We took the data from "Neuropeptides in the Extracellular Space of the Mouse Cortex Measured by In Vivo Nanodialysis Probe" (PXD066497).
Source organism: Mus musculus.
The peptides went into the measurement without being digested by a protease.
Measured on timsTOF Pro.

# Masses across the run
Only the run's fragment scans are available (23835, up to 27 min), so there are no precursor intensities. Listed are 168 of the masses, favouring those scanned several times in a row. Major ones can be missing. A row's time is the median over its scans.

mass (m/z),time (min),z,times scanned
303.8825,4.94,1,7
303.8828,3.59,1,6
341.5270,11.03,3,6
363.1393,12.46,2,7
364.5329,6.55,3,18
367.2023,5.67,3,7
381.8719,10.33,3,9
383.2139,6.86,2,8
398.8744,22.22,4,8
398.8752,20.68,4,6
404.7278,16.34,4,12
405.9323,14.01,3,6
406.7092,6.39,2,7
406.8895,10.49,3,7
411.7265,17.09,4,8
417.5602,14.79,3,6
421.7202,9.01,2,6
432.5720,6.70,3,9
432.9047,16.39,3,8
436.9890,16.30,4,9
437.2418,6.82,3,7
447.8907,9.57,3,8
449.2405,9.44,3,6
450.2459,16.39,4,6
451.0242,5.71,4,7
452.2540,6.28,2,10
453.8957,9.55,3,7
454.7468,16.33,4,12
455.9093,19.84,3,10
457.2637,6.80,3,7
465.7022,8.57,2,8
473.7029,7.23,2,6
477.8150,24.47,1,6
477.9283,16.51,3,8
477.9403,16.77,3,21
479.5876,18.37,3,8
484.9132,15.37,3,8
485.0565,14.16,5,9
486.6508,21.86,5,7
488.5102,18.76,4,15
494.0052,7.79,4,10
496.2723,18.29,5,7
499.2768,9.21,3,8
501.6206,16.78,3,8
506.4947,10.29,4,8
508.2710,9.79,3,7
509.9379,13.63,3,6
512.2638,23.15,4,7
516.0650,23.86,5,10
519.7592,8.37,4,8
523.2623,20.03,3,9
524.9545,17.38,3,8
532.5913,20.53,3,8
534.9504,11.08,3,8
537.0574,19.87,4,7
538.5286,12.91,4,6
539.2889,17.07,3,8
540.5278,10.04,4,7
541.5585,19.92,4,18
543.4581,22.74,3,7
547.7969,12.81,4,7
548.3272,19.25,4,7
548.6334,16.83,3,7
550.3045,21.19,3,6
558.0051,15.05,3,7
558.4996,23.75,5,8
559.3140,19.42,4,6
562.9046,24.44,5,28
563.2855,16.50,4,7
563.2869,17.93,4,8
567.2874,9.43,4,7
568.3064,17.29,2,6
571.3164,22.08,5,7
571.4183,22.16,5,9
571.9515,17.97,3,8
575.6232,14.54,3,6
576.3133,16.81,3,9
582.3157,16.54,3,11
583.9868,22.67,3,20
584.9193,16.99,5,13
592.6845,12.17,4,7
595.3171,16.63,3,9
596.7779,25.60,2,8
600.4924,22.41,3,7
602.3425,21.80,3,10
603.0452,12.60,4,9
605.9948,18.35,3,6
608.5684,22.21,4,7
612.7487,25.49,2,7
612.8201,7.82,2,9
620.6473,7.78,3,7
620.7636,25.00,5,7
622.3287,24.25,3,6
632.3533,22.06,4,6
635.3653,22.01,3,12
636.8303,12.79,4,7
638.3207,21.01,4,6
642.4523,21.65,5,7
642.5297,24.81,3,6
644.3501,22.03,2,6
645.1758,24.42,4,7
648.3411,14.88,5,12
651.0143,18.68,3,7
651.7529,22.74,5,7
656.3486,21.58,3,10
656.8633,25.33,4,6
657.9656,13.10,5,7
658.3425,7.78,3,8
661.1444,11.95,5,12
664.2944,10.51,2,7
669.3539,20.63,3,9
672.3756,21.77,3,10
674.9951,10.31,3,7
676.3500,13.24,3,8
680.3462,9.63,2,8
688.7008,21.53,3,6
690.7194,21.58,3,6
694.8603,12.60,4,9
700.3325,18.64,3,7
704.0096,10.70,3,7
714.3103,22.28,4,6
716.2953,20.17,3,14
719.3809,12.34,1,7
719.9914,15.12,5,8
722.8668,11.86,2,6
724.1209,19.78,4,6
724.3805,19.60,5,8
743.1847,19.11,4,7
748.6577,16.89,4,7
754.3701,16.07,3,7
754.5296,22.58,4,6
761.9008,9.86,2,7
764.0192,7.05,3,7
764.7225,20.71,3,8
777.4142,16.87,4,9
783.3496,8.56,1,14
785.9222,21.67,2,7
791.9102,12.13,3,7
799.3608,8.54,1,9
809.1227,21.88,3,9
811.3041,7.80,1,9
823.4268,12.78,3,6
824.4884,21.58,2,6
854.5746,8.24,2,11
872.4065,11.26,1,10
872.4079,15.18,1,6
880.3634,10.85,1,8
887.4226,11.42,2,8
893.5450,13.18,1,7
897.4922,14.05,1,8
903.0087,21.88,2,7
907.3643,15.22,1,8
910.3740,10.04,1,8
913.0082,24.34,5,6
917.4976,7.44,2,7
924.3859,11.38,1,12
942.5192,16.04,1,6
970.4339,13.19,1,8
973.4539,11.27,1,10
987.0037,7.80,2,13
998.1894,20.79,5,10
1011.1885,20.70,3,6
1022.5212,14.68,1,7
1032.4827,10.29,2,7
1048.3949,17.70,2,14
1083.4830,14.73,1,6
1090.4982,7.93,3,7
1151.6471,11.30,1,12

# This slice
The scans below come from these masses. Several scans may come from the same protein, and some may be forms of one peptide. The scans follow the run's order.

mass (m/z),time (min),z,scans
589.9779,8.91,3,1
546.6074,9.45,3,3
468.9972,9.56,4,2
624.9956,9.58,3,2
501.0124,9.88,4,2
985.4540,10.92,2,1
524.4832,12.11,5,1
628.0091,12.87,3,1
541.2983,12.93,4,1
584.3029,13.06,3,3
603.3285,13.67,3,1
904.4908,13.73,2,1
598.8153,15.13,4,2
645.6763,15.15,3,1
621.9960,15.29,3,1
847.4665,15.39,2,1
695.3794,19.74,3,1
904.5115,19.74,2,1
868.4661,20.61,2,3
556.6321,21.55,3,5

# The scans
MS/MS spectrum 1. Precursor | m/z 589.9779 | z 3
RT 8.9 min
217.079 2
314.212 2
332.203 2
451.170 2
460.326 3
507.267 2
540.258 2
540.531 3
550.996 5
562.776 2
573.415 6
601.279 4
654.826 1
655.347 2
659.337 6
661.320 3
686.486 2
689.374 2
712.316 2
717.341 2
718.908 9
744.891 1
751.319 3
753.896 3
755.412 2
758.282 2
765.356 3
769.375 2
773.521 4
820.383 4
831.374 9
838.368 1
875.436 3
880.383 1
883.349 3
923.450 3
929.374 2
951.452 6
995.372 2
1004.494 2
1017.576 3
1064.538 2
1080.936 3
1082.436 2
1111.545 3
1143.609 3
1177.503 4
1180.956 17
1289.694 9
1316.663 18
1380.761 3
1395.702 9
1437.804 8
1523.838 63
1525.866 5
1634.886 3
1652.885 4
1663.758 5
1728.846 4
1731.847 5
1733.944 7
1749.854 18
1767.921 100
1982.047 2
Assignments: 460.33 [y4] | 573.42 [y5 +I] | 686.49 [y6 +L] | 773.52 [y7 +S] | 718.91 [y13(2+)] | 1523.84 [y14 +S] | 1652.89 [y15 +E] | 880.38 [b8] | 1082.44 [b10 +DS] | 1634.89 [y15-18] | 1177.50 [b11-18] | 217.08 [a2] | 1767.92 [p]
Best match: DESFTRGSDSLIKGKK
Probability: 99%
Other candidates: none close
Source protein: Prohibitin-2 (Phb2, O35129)

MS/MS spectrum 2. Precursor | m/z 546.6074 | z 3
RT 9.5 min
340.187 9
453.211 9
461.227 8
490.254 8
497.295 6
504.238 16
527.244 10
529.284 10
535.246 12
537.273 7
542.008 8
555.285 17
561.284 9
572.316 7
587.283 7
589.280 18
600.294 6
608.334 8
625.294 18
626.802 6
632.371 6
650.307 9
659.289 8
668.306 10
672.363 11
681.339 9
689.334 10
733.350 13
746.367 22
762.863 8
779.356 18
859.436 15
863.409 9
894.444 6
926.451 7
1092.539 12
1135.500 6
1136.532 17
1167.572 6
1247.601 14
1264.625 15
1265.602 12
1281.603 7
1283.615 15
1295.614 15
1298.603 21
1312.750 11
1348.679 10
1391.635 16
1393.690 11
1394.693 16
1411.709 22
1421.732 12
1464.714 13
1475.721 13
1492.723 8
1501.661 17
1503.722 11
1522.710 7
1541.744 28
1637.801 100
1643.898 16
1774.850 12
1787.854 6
Assignments: 746.37 [y6] | 859.44 [y7 +L] | 1411.71 [y12] | 340.19 [b3 +PEI] | 555.29 [b5 +NT] | 779.36 [b7 +SH] | 504.24 [b9(2+) +LD] | 1136.53 [b10 +E] | 1264.63 [b11 +K] | 490.25 [y8-17(2+)] | 1167.57 [y10-17] | 1281.60 [y11-17] | 1393.69 [y12-18] | 1394.69 [y12-17] | 537.27 [b5-18] | 625.29 [b6-17] | 1247.60 [b11-17] | 1637.80 [p] | 453.21 [int SHLD]
Best match: PEINTSHLDEKQVQ
Probability: 99%
Other candidates: none close
Source protein: Isopentenyl-diphosphate Delta-isomerase 1 (Idi1, P58044)

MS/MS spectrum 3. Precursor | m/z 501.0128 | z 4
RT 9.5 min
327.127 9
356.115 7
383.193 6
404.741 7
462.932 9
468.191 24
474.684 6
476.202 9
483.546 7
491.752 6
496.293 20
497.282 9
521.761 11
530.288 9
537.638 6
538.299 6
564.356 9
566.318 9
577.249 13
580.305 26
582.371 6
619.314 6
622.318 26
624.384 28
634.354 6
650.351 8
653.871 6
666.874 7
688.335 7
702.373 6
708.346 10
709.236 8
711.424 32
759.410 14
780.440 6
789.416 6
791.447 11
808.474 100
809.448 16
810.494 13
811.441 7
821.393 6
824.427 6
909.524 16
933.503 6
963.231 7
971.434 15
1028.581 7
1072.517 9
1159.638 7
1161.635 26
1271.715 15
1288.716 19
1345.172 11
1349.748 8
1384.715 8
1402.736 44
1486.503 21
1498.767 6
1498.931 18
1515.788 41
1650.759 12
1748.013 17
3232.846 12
Assignments: 496.29 [y4] | 624.38 [y5 +K] | 711.42 [y6 +S] | 808.47 [y7 +P] | 404.74 [y7(2+)] | 909.52 [y8 +T] | 580.31 [y10(2+) +SY] | 1402.74 [y12 +DK] | 791.45 [y7-17] | 1384.72 [y12-18] | 1498.77 [y13-17] | 582.37 [int PSKIR]
Best match: QDEIIDKSYTPSKIRHA
Probability: 90%
Other candidates: none close
Source protein: Sorting nexin-3 (Snx3, O70492)

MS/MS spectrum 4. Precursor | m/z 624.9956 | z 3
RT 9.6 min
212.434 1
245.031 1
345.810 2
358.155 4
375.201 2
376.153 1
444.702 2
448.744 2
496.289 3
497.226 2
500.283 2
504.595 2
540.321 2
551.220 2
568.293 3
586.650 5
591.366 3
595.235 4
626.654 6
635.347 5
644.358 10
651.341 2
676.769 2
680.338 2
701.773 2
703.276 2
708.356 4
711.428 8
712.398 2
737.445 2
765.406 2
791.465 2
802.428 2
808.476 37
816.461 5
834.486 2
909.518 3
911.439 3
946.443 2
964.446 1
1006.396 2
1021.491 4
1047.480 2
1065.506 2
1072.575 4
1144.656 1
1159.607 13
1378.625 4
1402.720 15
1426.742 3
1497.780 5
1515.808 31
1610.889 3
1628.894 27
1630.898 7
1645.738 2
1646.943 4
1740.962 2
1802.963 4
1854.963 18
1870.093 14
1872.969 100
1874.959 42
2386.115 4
Relative to scan 3, the neutral mass is about 128.06 Da lighter. Recurring here: scan 3's y4, y6, y7, y8 and y12.
Assignments: 496.29 [y4] | 711.43 [y6 +SK] | 808.48 [y7 +P] | 909.52 [y8 +T] | 1072.58 [y9 +Y] | 1159.61 [y10 +S] | 644.36 [y11(2+) +K] | 1402.72 [y12 +D] | 1515.81 [y13 +I] | 1628.89 [y14 +I] | 586.65 [y15(3+) +E] | 358.16 [b3 +DEI] | 964.45 [b8] | 1065.51 [b9 +T] | 791.47 [y7-17] | 635.35 [y11-18(2+)] | 1497.78 [y13-18] | 1610.89 [y14-18] | 946.44 [b8-18] | 1047.48 [b9-18] | 680.34 [b12-18(2+)] | 1872.97 [p]
Best match: DEIIDKSYTPSKIRHA
Probability: 99%
Other candidates: none close
Source protein: Sorting nexin-3 (Snx3, O70492)

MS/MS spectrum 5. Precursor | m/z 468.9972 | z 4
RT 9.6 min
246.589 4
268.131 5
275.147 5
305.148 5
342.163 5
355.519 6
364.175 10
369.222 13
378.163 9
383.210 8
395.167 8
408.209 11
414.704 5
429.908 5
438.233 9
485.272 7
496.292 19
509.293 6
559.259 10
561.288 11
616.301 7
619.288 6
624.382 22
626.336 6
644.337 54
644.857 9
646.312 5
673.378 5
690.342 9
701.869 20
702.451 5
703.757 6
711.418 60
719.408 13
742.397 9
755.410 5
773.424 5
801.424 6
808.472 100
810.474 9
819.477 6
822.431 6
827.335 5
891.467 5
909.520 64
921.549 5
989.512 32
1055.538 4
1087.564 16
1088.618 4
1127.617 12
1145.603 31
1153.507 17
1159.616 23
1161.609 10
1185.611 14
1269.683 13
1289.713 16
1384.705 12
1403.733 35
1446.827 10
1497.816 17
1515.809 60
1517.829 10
The same neutral mass as scan 4, at another charge and at about the same time. The peaks in common include scan 4's y4, y6, y7, y8, y10 and y13.
Assignments: 383.21 [y3 +RHA] | 496.29 [y4 +I] | 624.38 [y5 +K] | 711.42 [y6 +S] | 808.47 [y7 +P] | 909.52 [y8 +T] | 1159.62 [y10 +SY] | 429.91 [y11(3+) +K] | 701.87 [y12(2+) +D] | 1515.81 [y13 +I] | 1055.54 [y9-17] | 1269.68 [y11-18] | 1384.71 [y12-18] | 1497.82 [y13-18] | 616.30 [b11-18(2+)]
Best match: DEIIDKSYTPSKIRHA
Probability: 99%
Other candidates: none close
Source protein: Sorting nexin-3 (Snx3, O70492)

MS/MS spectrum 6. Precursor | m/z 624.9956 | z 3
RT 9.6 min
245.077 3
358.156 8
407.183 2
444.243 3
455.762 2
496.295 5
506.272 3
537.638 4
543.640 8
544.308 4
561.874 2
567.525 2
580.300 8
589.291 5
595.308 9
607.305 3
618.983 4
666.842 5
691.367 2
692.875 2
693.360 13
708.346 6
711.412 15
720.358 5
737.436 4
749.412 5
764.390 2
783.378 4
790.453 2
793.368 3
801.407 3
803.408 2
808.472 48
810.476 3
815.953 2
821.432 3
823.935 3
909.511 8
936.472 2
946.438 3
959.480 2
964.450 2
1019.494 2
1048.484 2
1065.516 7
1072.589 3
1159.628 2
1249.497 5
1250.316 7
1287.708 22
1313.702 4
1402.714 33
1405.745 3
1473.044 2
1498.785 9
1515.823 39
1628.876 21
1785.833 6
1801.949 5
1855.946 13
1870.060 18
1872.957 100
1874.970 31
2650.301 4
The same precursor as scan 4 and at about the same time. The peaks in common include scan 4's y4, y6, y7, y8, y9, y10, y12 and y13.
Assignments: 496.30 [y4] | 711.41 [y6 +SK] | 808.47 [y7 +P] | 909.51 [y8 +T] | 1072.59 [y9 +Y] | 1159.63 [y10 +S] | 580.30 [y10(2+)] | 1287.71 [y11 +K] | 1402.71 [y12 +D] | 1515.82 [y13 +I] | 543.64 [y14(3+) +I] | 245.08 [b2 +DE] | 358.16 [b3 +I] | 801.41 [b7] | 964.45 [b8 +Y] | 1065.52 [b9 +T] | 823.94 [b14(2+)] | 790.45 [y7-18] | 692.88 [y12-18(2+)] | 693.36 [y12-17(2+)] | 1498.79 [y13-17] | 749.41 [y13-18(2+)] | 783.38 [b7-18] | 946.44 [b8-18] | 1048.48 [b9-17] | 1628.88 [b14-18] | 618.98 [p-18(3+)] | 1872.96 [p] | 444.24 [int IDKS]
Best match: DEIIDKSYTPSKIRHA
Probability: 99%
Other candidates: none close
Source protein: Sorting nexin-3 (Snx3, O70492)

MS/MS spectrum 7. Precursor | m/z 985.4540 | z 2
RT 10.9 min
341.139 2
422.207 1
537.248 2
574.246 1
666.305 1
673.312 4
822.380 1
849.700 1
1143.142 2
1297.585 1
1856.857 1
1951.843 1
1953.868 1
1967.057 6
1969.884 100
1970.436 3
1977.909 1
Assignments: 537.25 [y5] | 822.38 [y8 +GVE] | 1297.59 [y12] | 1856.86 [y18] | 574.25 [b6] | 673.31 [b7 +V] | 341.14 [b4-18] | 1969.88 [p]
Best match: (ac)-AASSSQVSEMKGVEDSSKT
Probability: 90%
Other candidates: none close
Source protein: Proline-rich transmembrane protein 2 (Prrt2, E9PUL5)

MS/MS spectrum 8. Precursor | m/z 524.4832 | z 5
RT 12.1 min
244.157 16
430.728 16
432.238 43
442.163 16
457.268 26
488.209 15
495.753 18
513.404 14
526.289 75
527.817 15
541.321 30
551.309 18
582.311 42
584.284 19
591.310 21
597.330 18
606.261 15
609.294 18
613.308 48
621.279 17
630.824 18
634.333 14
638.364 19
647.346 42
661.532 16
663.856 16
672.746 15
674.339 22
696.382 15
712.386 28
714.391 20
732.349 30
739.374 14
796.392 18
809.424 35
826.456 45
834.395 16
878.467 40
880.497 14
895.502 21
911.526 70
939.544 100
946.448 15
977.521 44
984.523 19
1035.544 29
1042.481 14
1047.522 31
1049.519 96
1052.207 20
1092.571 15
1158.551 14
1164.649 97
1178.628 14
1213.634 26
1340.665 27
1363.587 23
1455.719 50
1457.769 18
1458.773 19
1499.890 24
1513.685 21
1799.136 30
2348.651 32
Assignments: 1092.57 [y10] | 634.33 [b5] | 432.24 [b7(2+) +TK] | 984.52 [y19-17(2+)]
Best match: SKRDFTKFGAGLFAGLWILCLAGF
Probability: 60%
Other candidates: none close
Source protein: Protein lifeguard 4 (Tmbim4, Q9DA39), if the peptide is right

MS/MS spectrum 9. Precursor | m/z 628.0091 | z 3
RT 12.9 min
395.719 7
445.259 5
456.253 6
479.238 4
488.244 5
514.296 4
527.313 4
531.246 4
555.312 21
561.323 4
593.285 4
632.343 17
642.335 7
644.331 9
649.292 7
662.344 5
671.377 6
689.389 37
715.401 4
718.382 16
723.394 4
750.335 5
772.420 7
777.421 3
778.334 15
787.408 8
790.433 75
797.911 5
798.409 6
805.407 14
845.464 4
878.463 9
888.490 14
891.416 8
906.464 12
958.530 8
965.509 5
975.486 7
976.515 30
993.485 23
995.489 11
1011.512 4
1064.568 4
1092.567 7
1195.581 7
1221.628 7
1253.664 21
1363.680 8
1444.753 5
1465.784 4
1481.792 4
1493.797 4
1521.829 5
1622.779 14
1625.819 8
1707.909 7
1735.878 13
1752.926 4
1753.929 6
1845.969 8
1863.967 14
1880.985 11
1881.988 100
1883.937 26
Assignments: 689.39 [y6] | 790.43 [y7 +T] | 395.72 [y7(2+)] | 445.26 [y8(2+) +V] | 976.52 [y9 +S] | 1752.93 [y16] | 456.25 [b4] | 555.31 [b5 +V] | 718.38 [b6 +Y] | 805.41 [b7 +S] | 906.46 [b8 +T] | 993.49 [b9 +S] | 1092.57 [b10 +V] | 1493.80 [b14] | 1622.78 [b15 +E] | 1735.88 [b16 +I] | 671.38 [y6-18] | 772.42 [y7-18] | 958.53 [y9-18] | 787.41 [b7-18] | 975.49 [b9-18] | 488.24 [b9-18(2+)] | 777.42 [a7] | 878.46 [a8] | 1064.57 [a10] | 1881.99 [p] | 1753.93 [y16 iso1]
Best match: (ac)-SGLRVYSTSVTGSREIK
Probability: 99%
Other candidates: none close
Source protein: SH3 domain-binding glutamic acid-rich-like protein 3 (Sh3bgrl3, Q91VW3)

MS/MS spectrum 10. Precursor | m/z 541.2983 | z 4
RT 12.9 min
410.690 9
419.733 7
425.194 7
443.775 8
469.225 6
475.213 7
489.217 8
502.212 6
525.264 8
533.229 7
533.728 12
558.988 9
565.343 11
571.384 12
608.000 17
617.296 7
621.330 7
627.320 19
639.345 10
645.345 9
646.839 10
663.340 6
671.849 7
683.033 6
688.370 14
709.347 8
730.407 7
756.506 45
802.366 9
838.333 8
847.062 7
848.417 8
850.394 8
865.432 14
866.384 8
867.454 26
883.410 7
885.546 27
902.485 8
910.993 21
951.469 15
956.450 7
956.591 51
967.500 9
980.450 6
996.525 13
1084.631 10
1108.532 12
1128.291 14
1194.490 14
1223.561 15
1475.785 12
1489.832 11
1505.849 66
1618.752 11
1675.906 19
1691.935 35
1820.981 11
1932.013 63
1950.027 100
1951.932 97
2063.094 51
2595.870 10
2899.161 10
Assignments: 571.38 [y5] | 756.51 [y7 +GK] | 885.55 [y8 +E] | 956.59 [y9 +A] | 1084.63 [y10 +Q] | 1505.85 [y14] | 1691.94 [y15 +W] | 1820.98 [y16 +E] | 910.99 [y16(2+)] | 1950.03 [y17 +E] | 2063.09 [y18 +I] | 688.37 [y18(3+)] | 902.49 [y16-17(2+)] | 1932.01 [y17-18]
Best match: VIEEWGRAHQAEGKVRLLA
Probability: 99%
Other candidates: none close
Source protein: Peroxiredoxin-5, mitochondrial (Prdx5, P99029)

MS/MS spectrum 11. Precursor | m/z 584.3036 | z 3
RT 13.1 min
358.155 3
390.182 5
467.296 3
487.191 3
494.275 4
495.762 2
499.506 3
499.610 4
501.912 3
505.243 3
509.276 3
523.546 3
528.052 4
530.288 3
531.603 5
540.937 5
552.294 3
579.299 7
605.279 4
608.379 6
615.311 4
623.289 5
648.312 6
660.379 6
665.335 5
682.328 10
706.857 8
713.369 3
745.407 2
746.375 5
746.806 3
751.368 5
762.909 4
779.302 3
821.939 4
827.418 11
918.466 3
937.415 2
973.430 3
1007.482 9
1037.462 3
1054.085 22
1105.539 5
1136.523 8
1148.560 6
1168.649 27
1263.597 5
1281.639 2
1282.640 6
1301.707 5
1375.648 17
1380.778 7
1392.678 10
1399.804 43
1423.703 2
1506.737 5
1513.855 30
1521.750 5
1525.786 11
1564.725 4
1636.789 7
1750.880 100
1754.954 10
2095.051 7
Assignments: 762.91 [y13(2+)] | 827.42 [y14(2+) +E] | 1007.48 [b9] | 1136.52 [b10 +E] | 1392.68 [b12 +KQ] | 746.38 [b13(2+) +V] | 1375.65 [b12-17]
Best match: PEINTSHLDEKQVQL
Probability: 90%
Other candidates: none close
Source protein: Isopentenyl-diphosphate Delta-isomerase 1 (Idi1, P58044)

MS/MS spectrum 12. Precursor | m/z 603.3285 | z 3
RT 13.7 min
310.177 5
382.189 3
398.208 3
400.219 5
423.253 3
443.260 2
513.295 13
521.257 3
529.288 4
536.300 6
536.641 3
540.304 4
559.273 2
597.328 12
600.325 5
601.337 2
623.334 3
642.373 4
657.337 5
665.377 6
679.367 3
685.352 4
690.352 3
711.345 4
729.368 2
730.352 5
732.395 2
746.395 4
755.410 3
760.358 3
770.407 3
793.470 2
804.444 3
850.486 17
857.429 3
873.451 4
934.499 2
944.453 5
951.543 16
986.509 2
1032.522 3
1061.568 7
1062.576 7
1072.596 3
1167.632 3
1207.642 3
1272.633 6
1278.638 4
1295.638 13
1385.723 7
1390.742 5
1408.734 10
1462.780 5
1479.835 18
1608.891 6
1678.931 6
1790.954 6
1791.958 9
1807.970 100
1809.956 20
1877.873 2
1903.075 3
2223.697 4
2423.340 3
Assignments: 310.18 [y2 +YK] | 423.25 [y3 +L] | 665.38 [y5 +EL] | 793.47 [y6 +K] | 850.49 [y7 +G] | 951.54 [y8 +T] | 540.30 [y9(2+) +Q] | 1408.73 [y12 +ISE] | 804.44 [y14(2+) +KA] | 1678.93 [y15 +A] | 400.22 [b4] | 513.30 [b5 +I] | 600.33 [b6 +S] | 729.37 [b7 +E] | 857.43 [b8 +Q] | 1272.63 [b12] | 1385.72 [b13 +L] | 934.50 [y8-17] | 1062.58 [y9-17] | 1278.64 [y11-17] | 1390.74 [y12-18] | 1462.78 [y13-17] | 597.33 [p-18(3+)] | 1807.97 [p]
Best match: (ac)-SAKAISEQTGKELLYK
Probability: 99%
Other candidates: none close
Source protein: ATP-citrate synthase (Acly, Q91V92)

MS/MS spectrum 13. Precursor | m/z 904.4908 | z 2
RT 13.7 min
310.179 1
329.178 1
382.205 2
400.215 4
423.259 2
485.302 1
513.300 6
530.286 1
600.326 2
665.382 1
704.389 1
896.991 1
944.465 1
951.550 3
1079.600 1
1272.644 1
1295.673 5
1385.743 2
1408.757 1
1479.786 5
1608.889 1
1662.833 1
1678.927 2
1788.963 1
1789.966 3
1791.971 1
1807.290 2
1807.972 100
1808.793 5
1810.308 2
The same neutral mass as scan 12, at another charge and at about the same time. The peaks in common include that scan's b12, b13, y2, y3, y5, y8, y12 and y15.
Assignments: 310.18 [y2 +YK] | 423.26 [y3 +L] | 665.38 [y5 +EL] | 951.55 [y8 +TGK] | 1079.60 [y9 +Q] | 1295.67 [y11 +SE] | 1408.76 [y12 +I] | 1479.79 [y13 +A] | 1678.93 [y15 +AK] | 329.18 [b3 +(ac)-SAK] | 400.22 [b4 +A] | 513.30 [b5 +I] | 600.33 [b6 +S] | 1272.64 [b12] | 1385.74 [b13 +L] | 382.21 [b4-18] | 485.30 [a5] | 1807.97 [p]
Best match: (ac)-SAKAISEQTGKELLYK
Probability: 99%
Other candidates: none close
Source protein: ATP-citrate synthase (Acly, Q91V92)

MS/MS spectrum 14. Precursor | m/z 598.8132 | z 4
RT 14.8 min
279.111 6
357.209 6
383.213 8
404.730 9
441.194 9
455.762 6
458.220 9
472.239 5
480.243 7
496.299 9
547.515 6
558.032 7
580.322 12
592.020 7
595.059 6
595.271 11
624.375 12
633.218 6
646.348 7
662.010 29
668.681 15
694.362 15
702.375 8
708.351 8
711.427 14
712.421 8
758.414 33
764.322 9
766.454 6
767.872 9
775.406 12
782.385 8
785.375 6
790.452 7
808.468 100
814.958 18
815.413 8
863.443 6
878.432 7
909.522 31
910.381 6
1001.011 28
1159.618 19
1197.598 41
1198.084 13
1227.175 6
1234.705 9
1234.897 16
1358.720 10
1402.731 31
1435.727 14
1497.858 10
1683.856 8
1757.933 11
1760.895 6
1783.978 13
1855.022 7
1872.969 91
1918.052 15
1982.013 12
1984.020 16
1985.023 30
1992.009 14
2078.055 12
Compared with scan 3, this peptide measures about 391.20 Da heavier. Shared peaks include scan 3's y4, y6, y7, y8 and y12.
Assignments: 383.21 [y3 +RHA] | 496.30 [y4 +I] | 711.43 [y6 +SK] | 808.47 [y7 +P] | 909.52 [y8 +T] | 1159.62 [y10 +SY] | 580.32 [y10(2+)] | 1402.73 [y12 +DK] | 758.41 [y13(2+) +I] | 814.96 [y14(2+) +I] | 1757.93 [y15 +E] | 1872.97 [y16 +D] | 1001.01 [y17(2+) +Q] | 279.11 [b2 +MF] | 764.32 [b6] | 790.45 [y7-18] | 1984.02 [y17-17] | 1992.01 [b17-18] | 357.21 [int IDK] | 480.24 [int KSYT] | 1985.02 [y17-17 iso1]
Best match: MFLQDEIIDKSYTPSKIRHA
Probability: 99%
Other candidates: none close
Source protein: Sorting nexin-3 (Snx3, O70492)

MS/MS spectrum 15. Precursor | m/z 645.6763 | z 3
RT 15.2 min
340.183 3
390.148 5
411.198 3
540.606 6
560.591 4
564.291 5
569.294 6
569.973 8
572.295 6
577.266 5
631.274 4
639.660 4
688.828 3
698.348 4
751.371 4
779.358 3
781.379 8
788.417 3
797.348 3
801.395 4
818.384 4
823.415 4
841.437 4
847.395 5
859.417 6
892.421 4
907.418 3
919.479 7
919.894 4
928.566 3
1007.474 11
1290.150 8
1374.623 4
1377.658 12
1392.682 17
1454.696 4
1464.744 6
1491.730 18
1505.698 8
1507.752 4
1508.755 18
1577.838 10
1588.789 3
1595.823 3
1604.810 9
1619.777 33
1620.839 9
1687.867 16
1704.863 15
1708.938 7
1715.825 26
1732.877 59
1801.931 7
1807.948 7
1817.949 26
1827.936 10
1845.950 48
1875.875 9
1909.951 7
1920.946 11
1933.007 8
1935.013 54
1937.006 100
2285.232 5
Against scan 11, this peptide measures about 184.12 Da heavier. Shared peaks include that scan's b9 and b12. Shifted by that mass, divided by the ion's charge: that scan's y14(2+) to 919.48 (y16(2+) here).
Assignments: 1595.82 [y14] | 1708.94 [y15 +I] | 919.48 [y16(2+) +E] | 340.18 [b3 +PEI] | 779.36 [b7] | 1007.47 [b9 +LD] | 1392.68 [b12 +EKQ] | 1491.73 [b13 +V] | 1619.78 [b14 +Q] | 1732.88 [b15 +L] | 1845.95 [b16 +L] | 1464.74 [y13-17] | 1577.84 [y14-18] | 801.40 [b14-18(2+)] | 1715.83 [b15-17] | 1827.94 [b16-18] | 751.37 [a7] | 1817.95 [a16] | 639.66 [p-18(3+)]
Best match: PEINTSHLDEKQVQLLA
Probability: 99%
Other candidates: none close
Source protein: Isopentenyl-diphosphate Delta-isomerase 1 (Idi1, P58044)

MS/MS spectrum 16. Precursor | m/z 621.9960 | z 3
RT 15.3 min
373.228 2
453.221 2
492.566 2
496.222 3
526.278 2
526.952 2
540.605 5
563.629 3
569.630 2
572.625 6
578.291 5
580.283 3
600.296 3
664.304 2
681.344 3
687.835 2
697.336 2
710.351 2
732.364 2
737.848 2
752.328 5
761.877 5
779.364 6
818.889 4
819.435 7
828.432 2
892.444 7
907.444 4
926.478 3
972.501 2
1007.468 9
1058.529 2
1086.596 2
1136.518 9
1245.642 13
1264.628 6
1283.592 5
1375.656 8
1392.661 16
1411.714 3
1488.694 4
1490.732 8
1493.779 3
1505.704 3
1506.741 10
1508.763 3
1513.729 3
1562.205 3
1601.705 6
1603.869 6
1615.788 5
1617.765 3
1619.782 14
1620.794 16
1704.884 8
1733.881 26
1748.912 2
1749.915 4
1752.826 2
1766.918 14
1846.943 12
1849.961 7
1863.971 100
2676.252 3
Relative to scan 15, the neutral mass is about 71.04 Da lighter. The peaks in common include that scan's b7, b9, b12 and b14.
Assignments: 819.44 [y14(2+)] | 1766.92 [y15 +E] | 779.36 [b7] | 892.44 [b8 +L] | 1007.47 [b9 +D] | 1136.52 [b10 +E] | 1264.63 [b11 +K] | 1392.66 [b12 +Q] | 1619.78 [b14 +VQ] | 1748.91 [y15-18] | 1749.92 [y15-17] | 1375.66 [b12-17] | 687.84 [b12-18(2+)] | 737.85 [b13-17(2+)] | 1863.97 [p] | 1620.79 [b14 iso1]
Best match: PEINTSHLDEKQVQLL
Probability: 99%
Other candidates: none close
Source protein: Isopentenyl-diphosphate Delta-isomerase 1 (Idi1, P58044)

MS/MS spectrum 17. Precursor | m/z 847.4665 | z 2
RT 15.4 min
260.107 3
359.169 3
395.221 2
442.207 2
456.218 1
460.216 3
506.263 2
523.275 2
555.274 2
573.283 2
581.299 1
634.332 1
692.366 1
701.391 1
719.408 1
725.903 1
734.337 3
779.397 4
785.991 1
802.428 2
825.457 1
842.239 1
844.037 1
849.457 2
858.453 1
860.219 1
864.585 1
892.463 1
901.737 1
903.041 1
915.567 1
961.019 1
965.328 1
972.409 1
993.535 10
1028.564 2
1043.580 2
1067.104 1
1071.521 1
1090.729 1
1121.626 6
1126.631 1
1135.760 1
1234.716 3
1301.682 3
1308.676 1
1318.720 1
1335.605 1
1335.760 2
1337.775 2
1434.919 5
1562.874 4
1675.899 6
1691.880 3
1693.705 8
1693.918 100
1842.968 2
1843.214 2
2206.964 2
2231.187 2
Assignments: 395.22 [y3 +TFK] | 523.28 [y4 +Q] | 779.40 [y6 +QQ] | 892.46 [y7 +L] | 993.54 [y8 +T] | 1121.63 [y9 +K] | 1234.72 [y10 +L] | 1335.76 [y11 +T] | 1562.87 [y13 +QV] | 260.11 [b2 +MQ] | 359.17 [b3 +V] | 460.22 [b4 +T] | 701.39 [b6 +LK] | 802.43 [b7 +T] | 1043.58 [b9 +LQ] | 506.26 [y4-17] | 634.33 [y5-17] | 1318.72 [y11-17] | 442.21 [b4-18] | 692.37 [b12-17(2+)] | 1693.92 [p]
Best match: MQVTLKTLQQQTFK
Probability: 99%
Other candidates: none close
Source protein: UV excision repair protein RAD23 homolog B (Rad23b, P54728)

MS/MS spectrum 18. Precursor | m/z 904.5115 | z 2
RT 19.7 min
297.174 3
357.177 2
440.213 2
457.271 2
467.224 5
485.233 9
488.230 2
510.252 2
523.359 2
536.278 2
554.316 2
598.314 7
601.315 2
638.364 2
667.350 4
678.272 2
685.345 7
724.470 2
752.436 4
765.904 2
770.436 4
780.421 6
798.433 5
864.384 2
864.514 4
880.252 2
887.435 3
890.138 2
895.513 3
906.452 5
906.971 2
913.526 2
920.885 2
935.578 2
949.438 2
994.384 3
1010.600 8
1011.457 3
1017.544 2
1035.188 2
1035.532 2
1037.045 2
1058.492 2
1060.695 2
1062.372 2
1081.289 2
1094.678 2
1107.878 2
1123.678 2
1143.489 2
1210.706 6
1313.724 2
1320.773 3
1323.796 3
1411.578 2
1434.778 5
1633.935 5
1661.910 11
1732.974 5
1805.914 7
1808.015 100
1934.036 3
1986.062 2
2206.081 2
Assignments: 601.32 [y7] | 913.53 [y10 +AKL] | 457.27 [y10(2+)] | 1010.60 [y11 +P] | 1123.68 [y12 +L] | 1210.71 [y13 +S] | 1323.80 [y14 +I] | 357.18 [b3 +(ac)-ADK] | 485.23 [b4 +Q] | 598.31 [b5 +I] | 685.35 [b6 +S] | 798.43 [b7 +L] | 1320.77 [b12] | 1732.97 [b17] | 467.22 [b4-18] | 667.35 [b6-18] | 780.42 [b7-18] | 770.44 [a7] | 895.51 [p-18(2+)] | 1808.02 [p] | 523.36 [int PAKLI]
Best match: (ac)-ADKQISLPAKLINGGIAG
Probability: 90%
Other candidates: none close
Source protein: Mitochondrial glutamate carrier 1 (Slc25a22, Q9D6M3)

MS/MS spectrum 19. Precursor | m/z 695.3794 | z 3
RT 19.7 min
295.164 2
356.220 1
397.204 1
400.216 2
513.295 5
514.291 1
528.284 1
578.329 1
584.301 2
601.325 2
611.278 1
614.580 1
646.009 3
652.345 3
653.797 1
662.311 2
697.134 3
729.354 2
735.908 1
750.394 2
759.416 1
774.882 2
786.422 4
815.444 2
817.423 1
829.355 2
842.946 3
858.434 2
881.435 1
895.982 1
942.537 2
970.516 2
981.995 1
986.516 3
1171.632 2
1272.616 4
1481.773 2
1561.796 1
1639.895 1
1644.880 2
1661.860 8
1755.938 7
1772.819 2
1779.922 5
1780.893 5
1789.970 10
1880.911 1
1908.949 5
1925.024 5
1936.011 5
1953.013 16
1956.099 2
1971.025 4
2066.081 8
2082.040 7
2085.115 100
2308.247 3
Compared with scan 13, this peptide measures about 276.15 Da heavier. Recurring here: scan 13's b4, b5 and b12. Shifted by that mass: that scan's b13 to 1661.86 (b15 here), y13 to 1755.94 (y15 here).
Assignments: 295.16 [y2 +YI] | 786.42 [y13(2+)] | 842.95 [y14(2+) +I] | 1755.94 [y15 +A] | 942.54 [y16(2+) +K] | 400.22 [b4] | 513.30 [b5 +I] | 1272.62 [b12] | 1661.86 [b15 +LLY] | 1789.97 [b16 +K] | 1953.01 [b17 +Y] | 1481.77 [b14-17] | 1644.88 [b15-17] | 1936.01 [b17-17] | 1925.02 [a17]
Best match: (ac)-SAKAISEQTGKELLYKYI
Probability: 90%
Other candidates: none close
Source protein: ATP-citrate synthase (Acly, Q91V92)

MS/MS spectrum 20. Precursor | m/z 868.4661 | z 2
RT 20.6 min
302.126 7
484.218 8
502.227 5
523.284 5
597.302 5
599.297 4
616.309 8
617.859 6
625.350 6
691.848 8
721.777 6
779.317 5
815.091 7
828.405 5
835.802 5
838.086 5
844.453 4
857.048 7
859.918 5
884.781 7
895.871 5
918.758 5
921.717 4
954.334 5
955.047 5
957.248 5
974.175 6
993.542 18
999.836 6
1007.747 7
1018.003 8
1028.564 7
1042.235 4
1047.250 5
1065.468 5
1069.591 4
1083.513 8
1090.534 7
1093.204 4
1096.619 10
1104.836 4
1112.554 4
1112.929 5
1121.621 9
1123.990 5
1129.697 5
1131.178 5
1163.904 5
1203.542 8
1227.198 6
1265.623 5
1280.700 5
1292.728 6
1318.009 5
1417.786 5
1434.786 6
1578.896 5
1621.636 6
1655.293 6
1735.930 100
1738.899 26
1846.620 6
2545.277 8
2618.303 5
Relative to scan 17, this peptide measures about 42.00 Da heavier. The peaks in common include that scan's y4, y8 and y9. Shifted by that mass: that scan's b4 to 502.23.
Assignments: 523.28 [y4] | 993.54 [y8] | 1121.62 [y9 +K] | 617.86 [y10(2+) +L] | 502.23 [b4] | 844.45 [b7 +LKT] | 1417.79 [y12-17] | 484.22 [b4-18] | 597.30 [b5-18] | 1735.93 [p]
Best match: (ac)-MQVTLKTLQQQTFK
Probability: 90%
Other candidates: none close
Source protein: UV excision repair protein RAD23 homolog B (Rad23b, P54728)

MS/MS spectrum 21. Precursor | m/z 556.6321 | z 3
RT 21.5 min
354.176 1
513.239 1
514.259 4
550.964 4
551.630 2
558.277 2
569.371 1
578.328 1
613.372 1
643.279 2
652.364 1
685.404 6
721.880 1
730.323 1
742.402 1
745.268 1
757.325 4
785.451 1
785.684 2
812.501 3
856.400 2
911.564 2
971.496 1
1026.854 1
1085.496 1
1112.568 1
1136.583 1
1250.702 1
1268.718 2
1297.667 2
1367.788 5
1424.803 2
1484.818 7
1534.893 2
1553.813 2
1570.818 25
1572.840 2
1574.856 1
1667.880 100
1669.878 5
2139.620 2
Assignments: no assignments
Best match: unassigned

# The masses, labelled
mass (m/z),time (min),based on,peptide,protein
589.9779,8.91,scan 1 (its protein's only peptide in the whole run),DESFTRGSDSLIKGKK,Phb2 (rests on one peptide)
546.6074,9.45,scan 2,PEINTSHLDEKQVQ,Idi1
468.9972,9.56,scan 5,DEIIDKSYTPSKIRHA,Snx3
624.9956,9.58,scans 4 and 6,DEIIDKSYTPSKIRHA,Snx3
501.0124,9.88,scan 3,QDEIIDKSYTPSKIRHA,Snx3
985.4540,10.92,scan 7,(ac)-AASSSQVSEMKGVEDSSKT,Prrt2
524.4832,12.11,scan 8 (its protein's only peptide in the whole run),SKRDFTKFGAGLFAGLWILCLAGF (uncertain),"Tmbim4, if the peptide is right (rests on one peptide)"
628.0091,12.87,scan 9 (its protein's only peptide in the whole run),(ac)-SGLRVYSTSVTGSREIK,Sh3bgrl3 (rests on one peptide)
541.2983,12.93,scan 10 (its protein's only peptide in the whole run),VIEEWGRAHQAEGKVRLLA,Prdx5 (rests on one peptide)
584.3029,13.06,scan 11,PEINTSHLDEKQVQL,Idi1
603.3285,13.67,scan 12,(ac)-SAKAISEQTGKELLYK,Acly
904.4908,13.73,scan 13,(ac)-SAKAISEQTGKELLYK,Acly
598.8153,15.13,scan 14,MFLQDEIIDKSYTPSKIRHA,Snx3
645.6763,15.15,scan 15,PEINTSHLDEKQVQLLA,Idi1
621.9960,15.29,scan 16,PEINTSHLDEKQVQLL,Idi1
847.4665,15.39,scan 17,MQVTLKTLQQQTFK,Rad23b
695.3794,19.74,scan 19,(ac)-SAKAISEQTGKELLYKYI,Acly
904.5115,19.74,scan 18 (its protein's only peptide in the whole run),(ac)-ADKQISLPAKLINGGIAG,Slc25a22 (rests on one peptide)
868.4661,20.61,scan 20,(ac)-MQVTLKTLQQQTFK,Rad23b
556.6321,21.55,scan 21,unassigned,-

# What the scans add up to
- Scans 2, 11, 15 and 16: 4 peptides of Isopentenyl-diphosphate Delta-isomerase 1 (Idi1, P58044). These scans cover residues 2-18 of its 227 residues.
- Scans 3, 4, 5, 6 and 14: 3 peptides of Sorting nexin-3 (Snx3, O70492). These scans cover residues 143-162 of its 162 residues.
- Scans 12, 13 and 19: 2 peptides of ATP-citrate synthase (Acly, Q91V92). These scans cover residues 2-19 of its 1091 residues.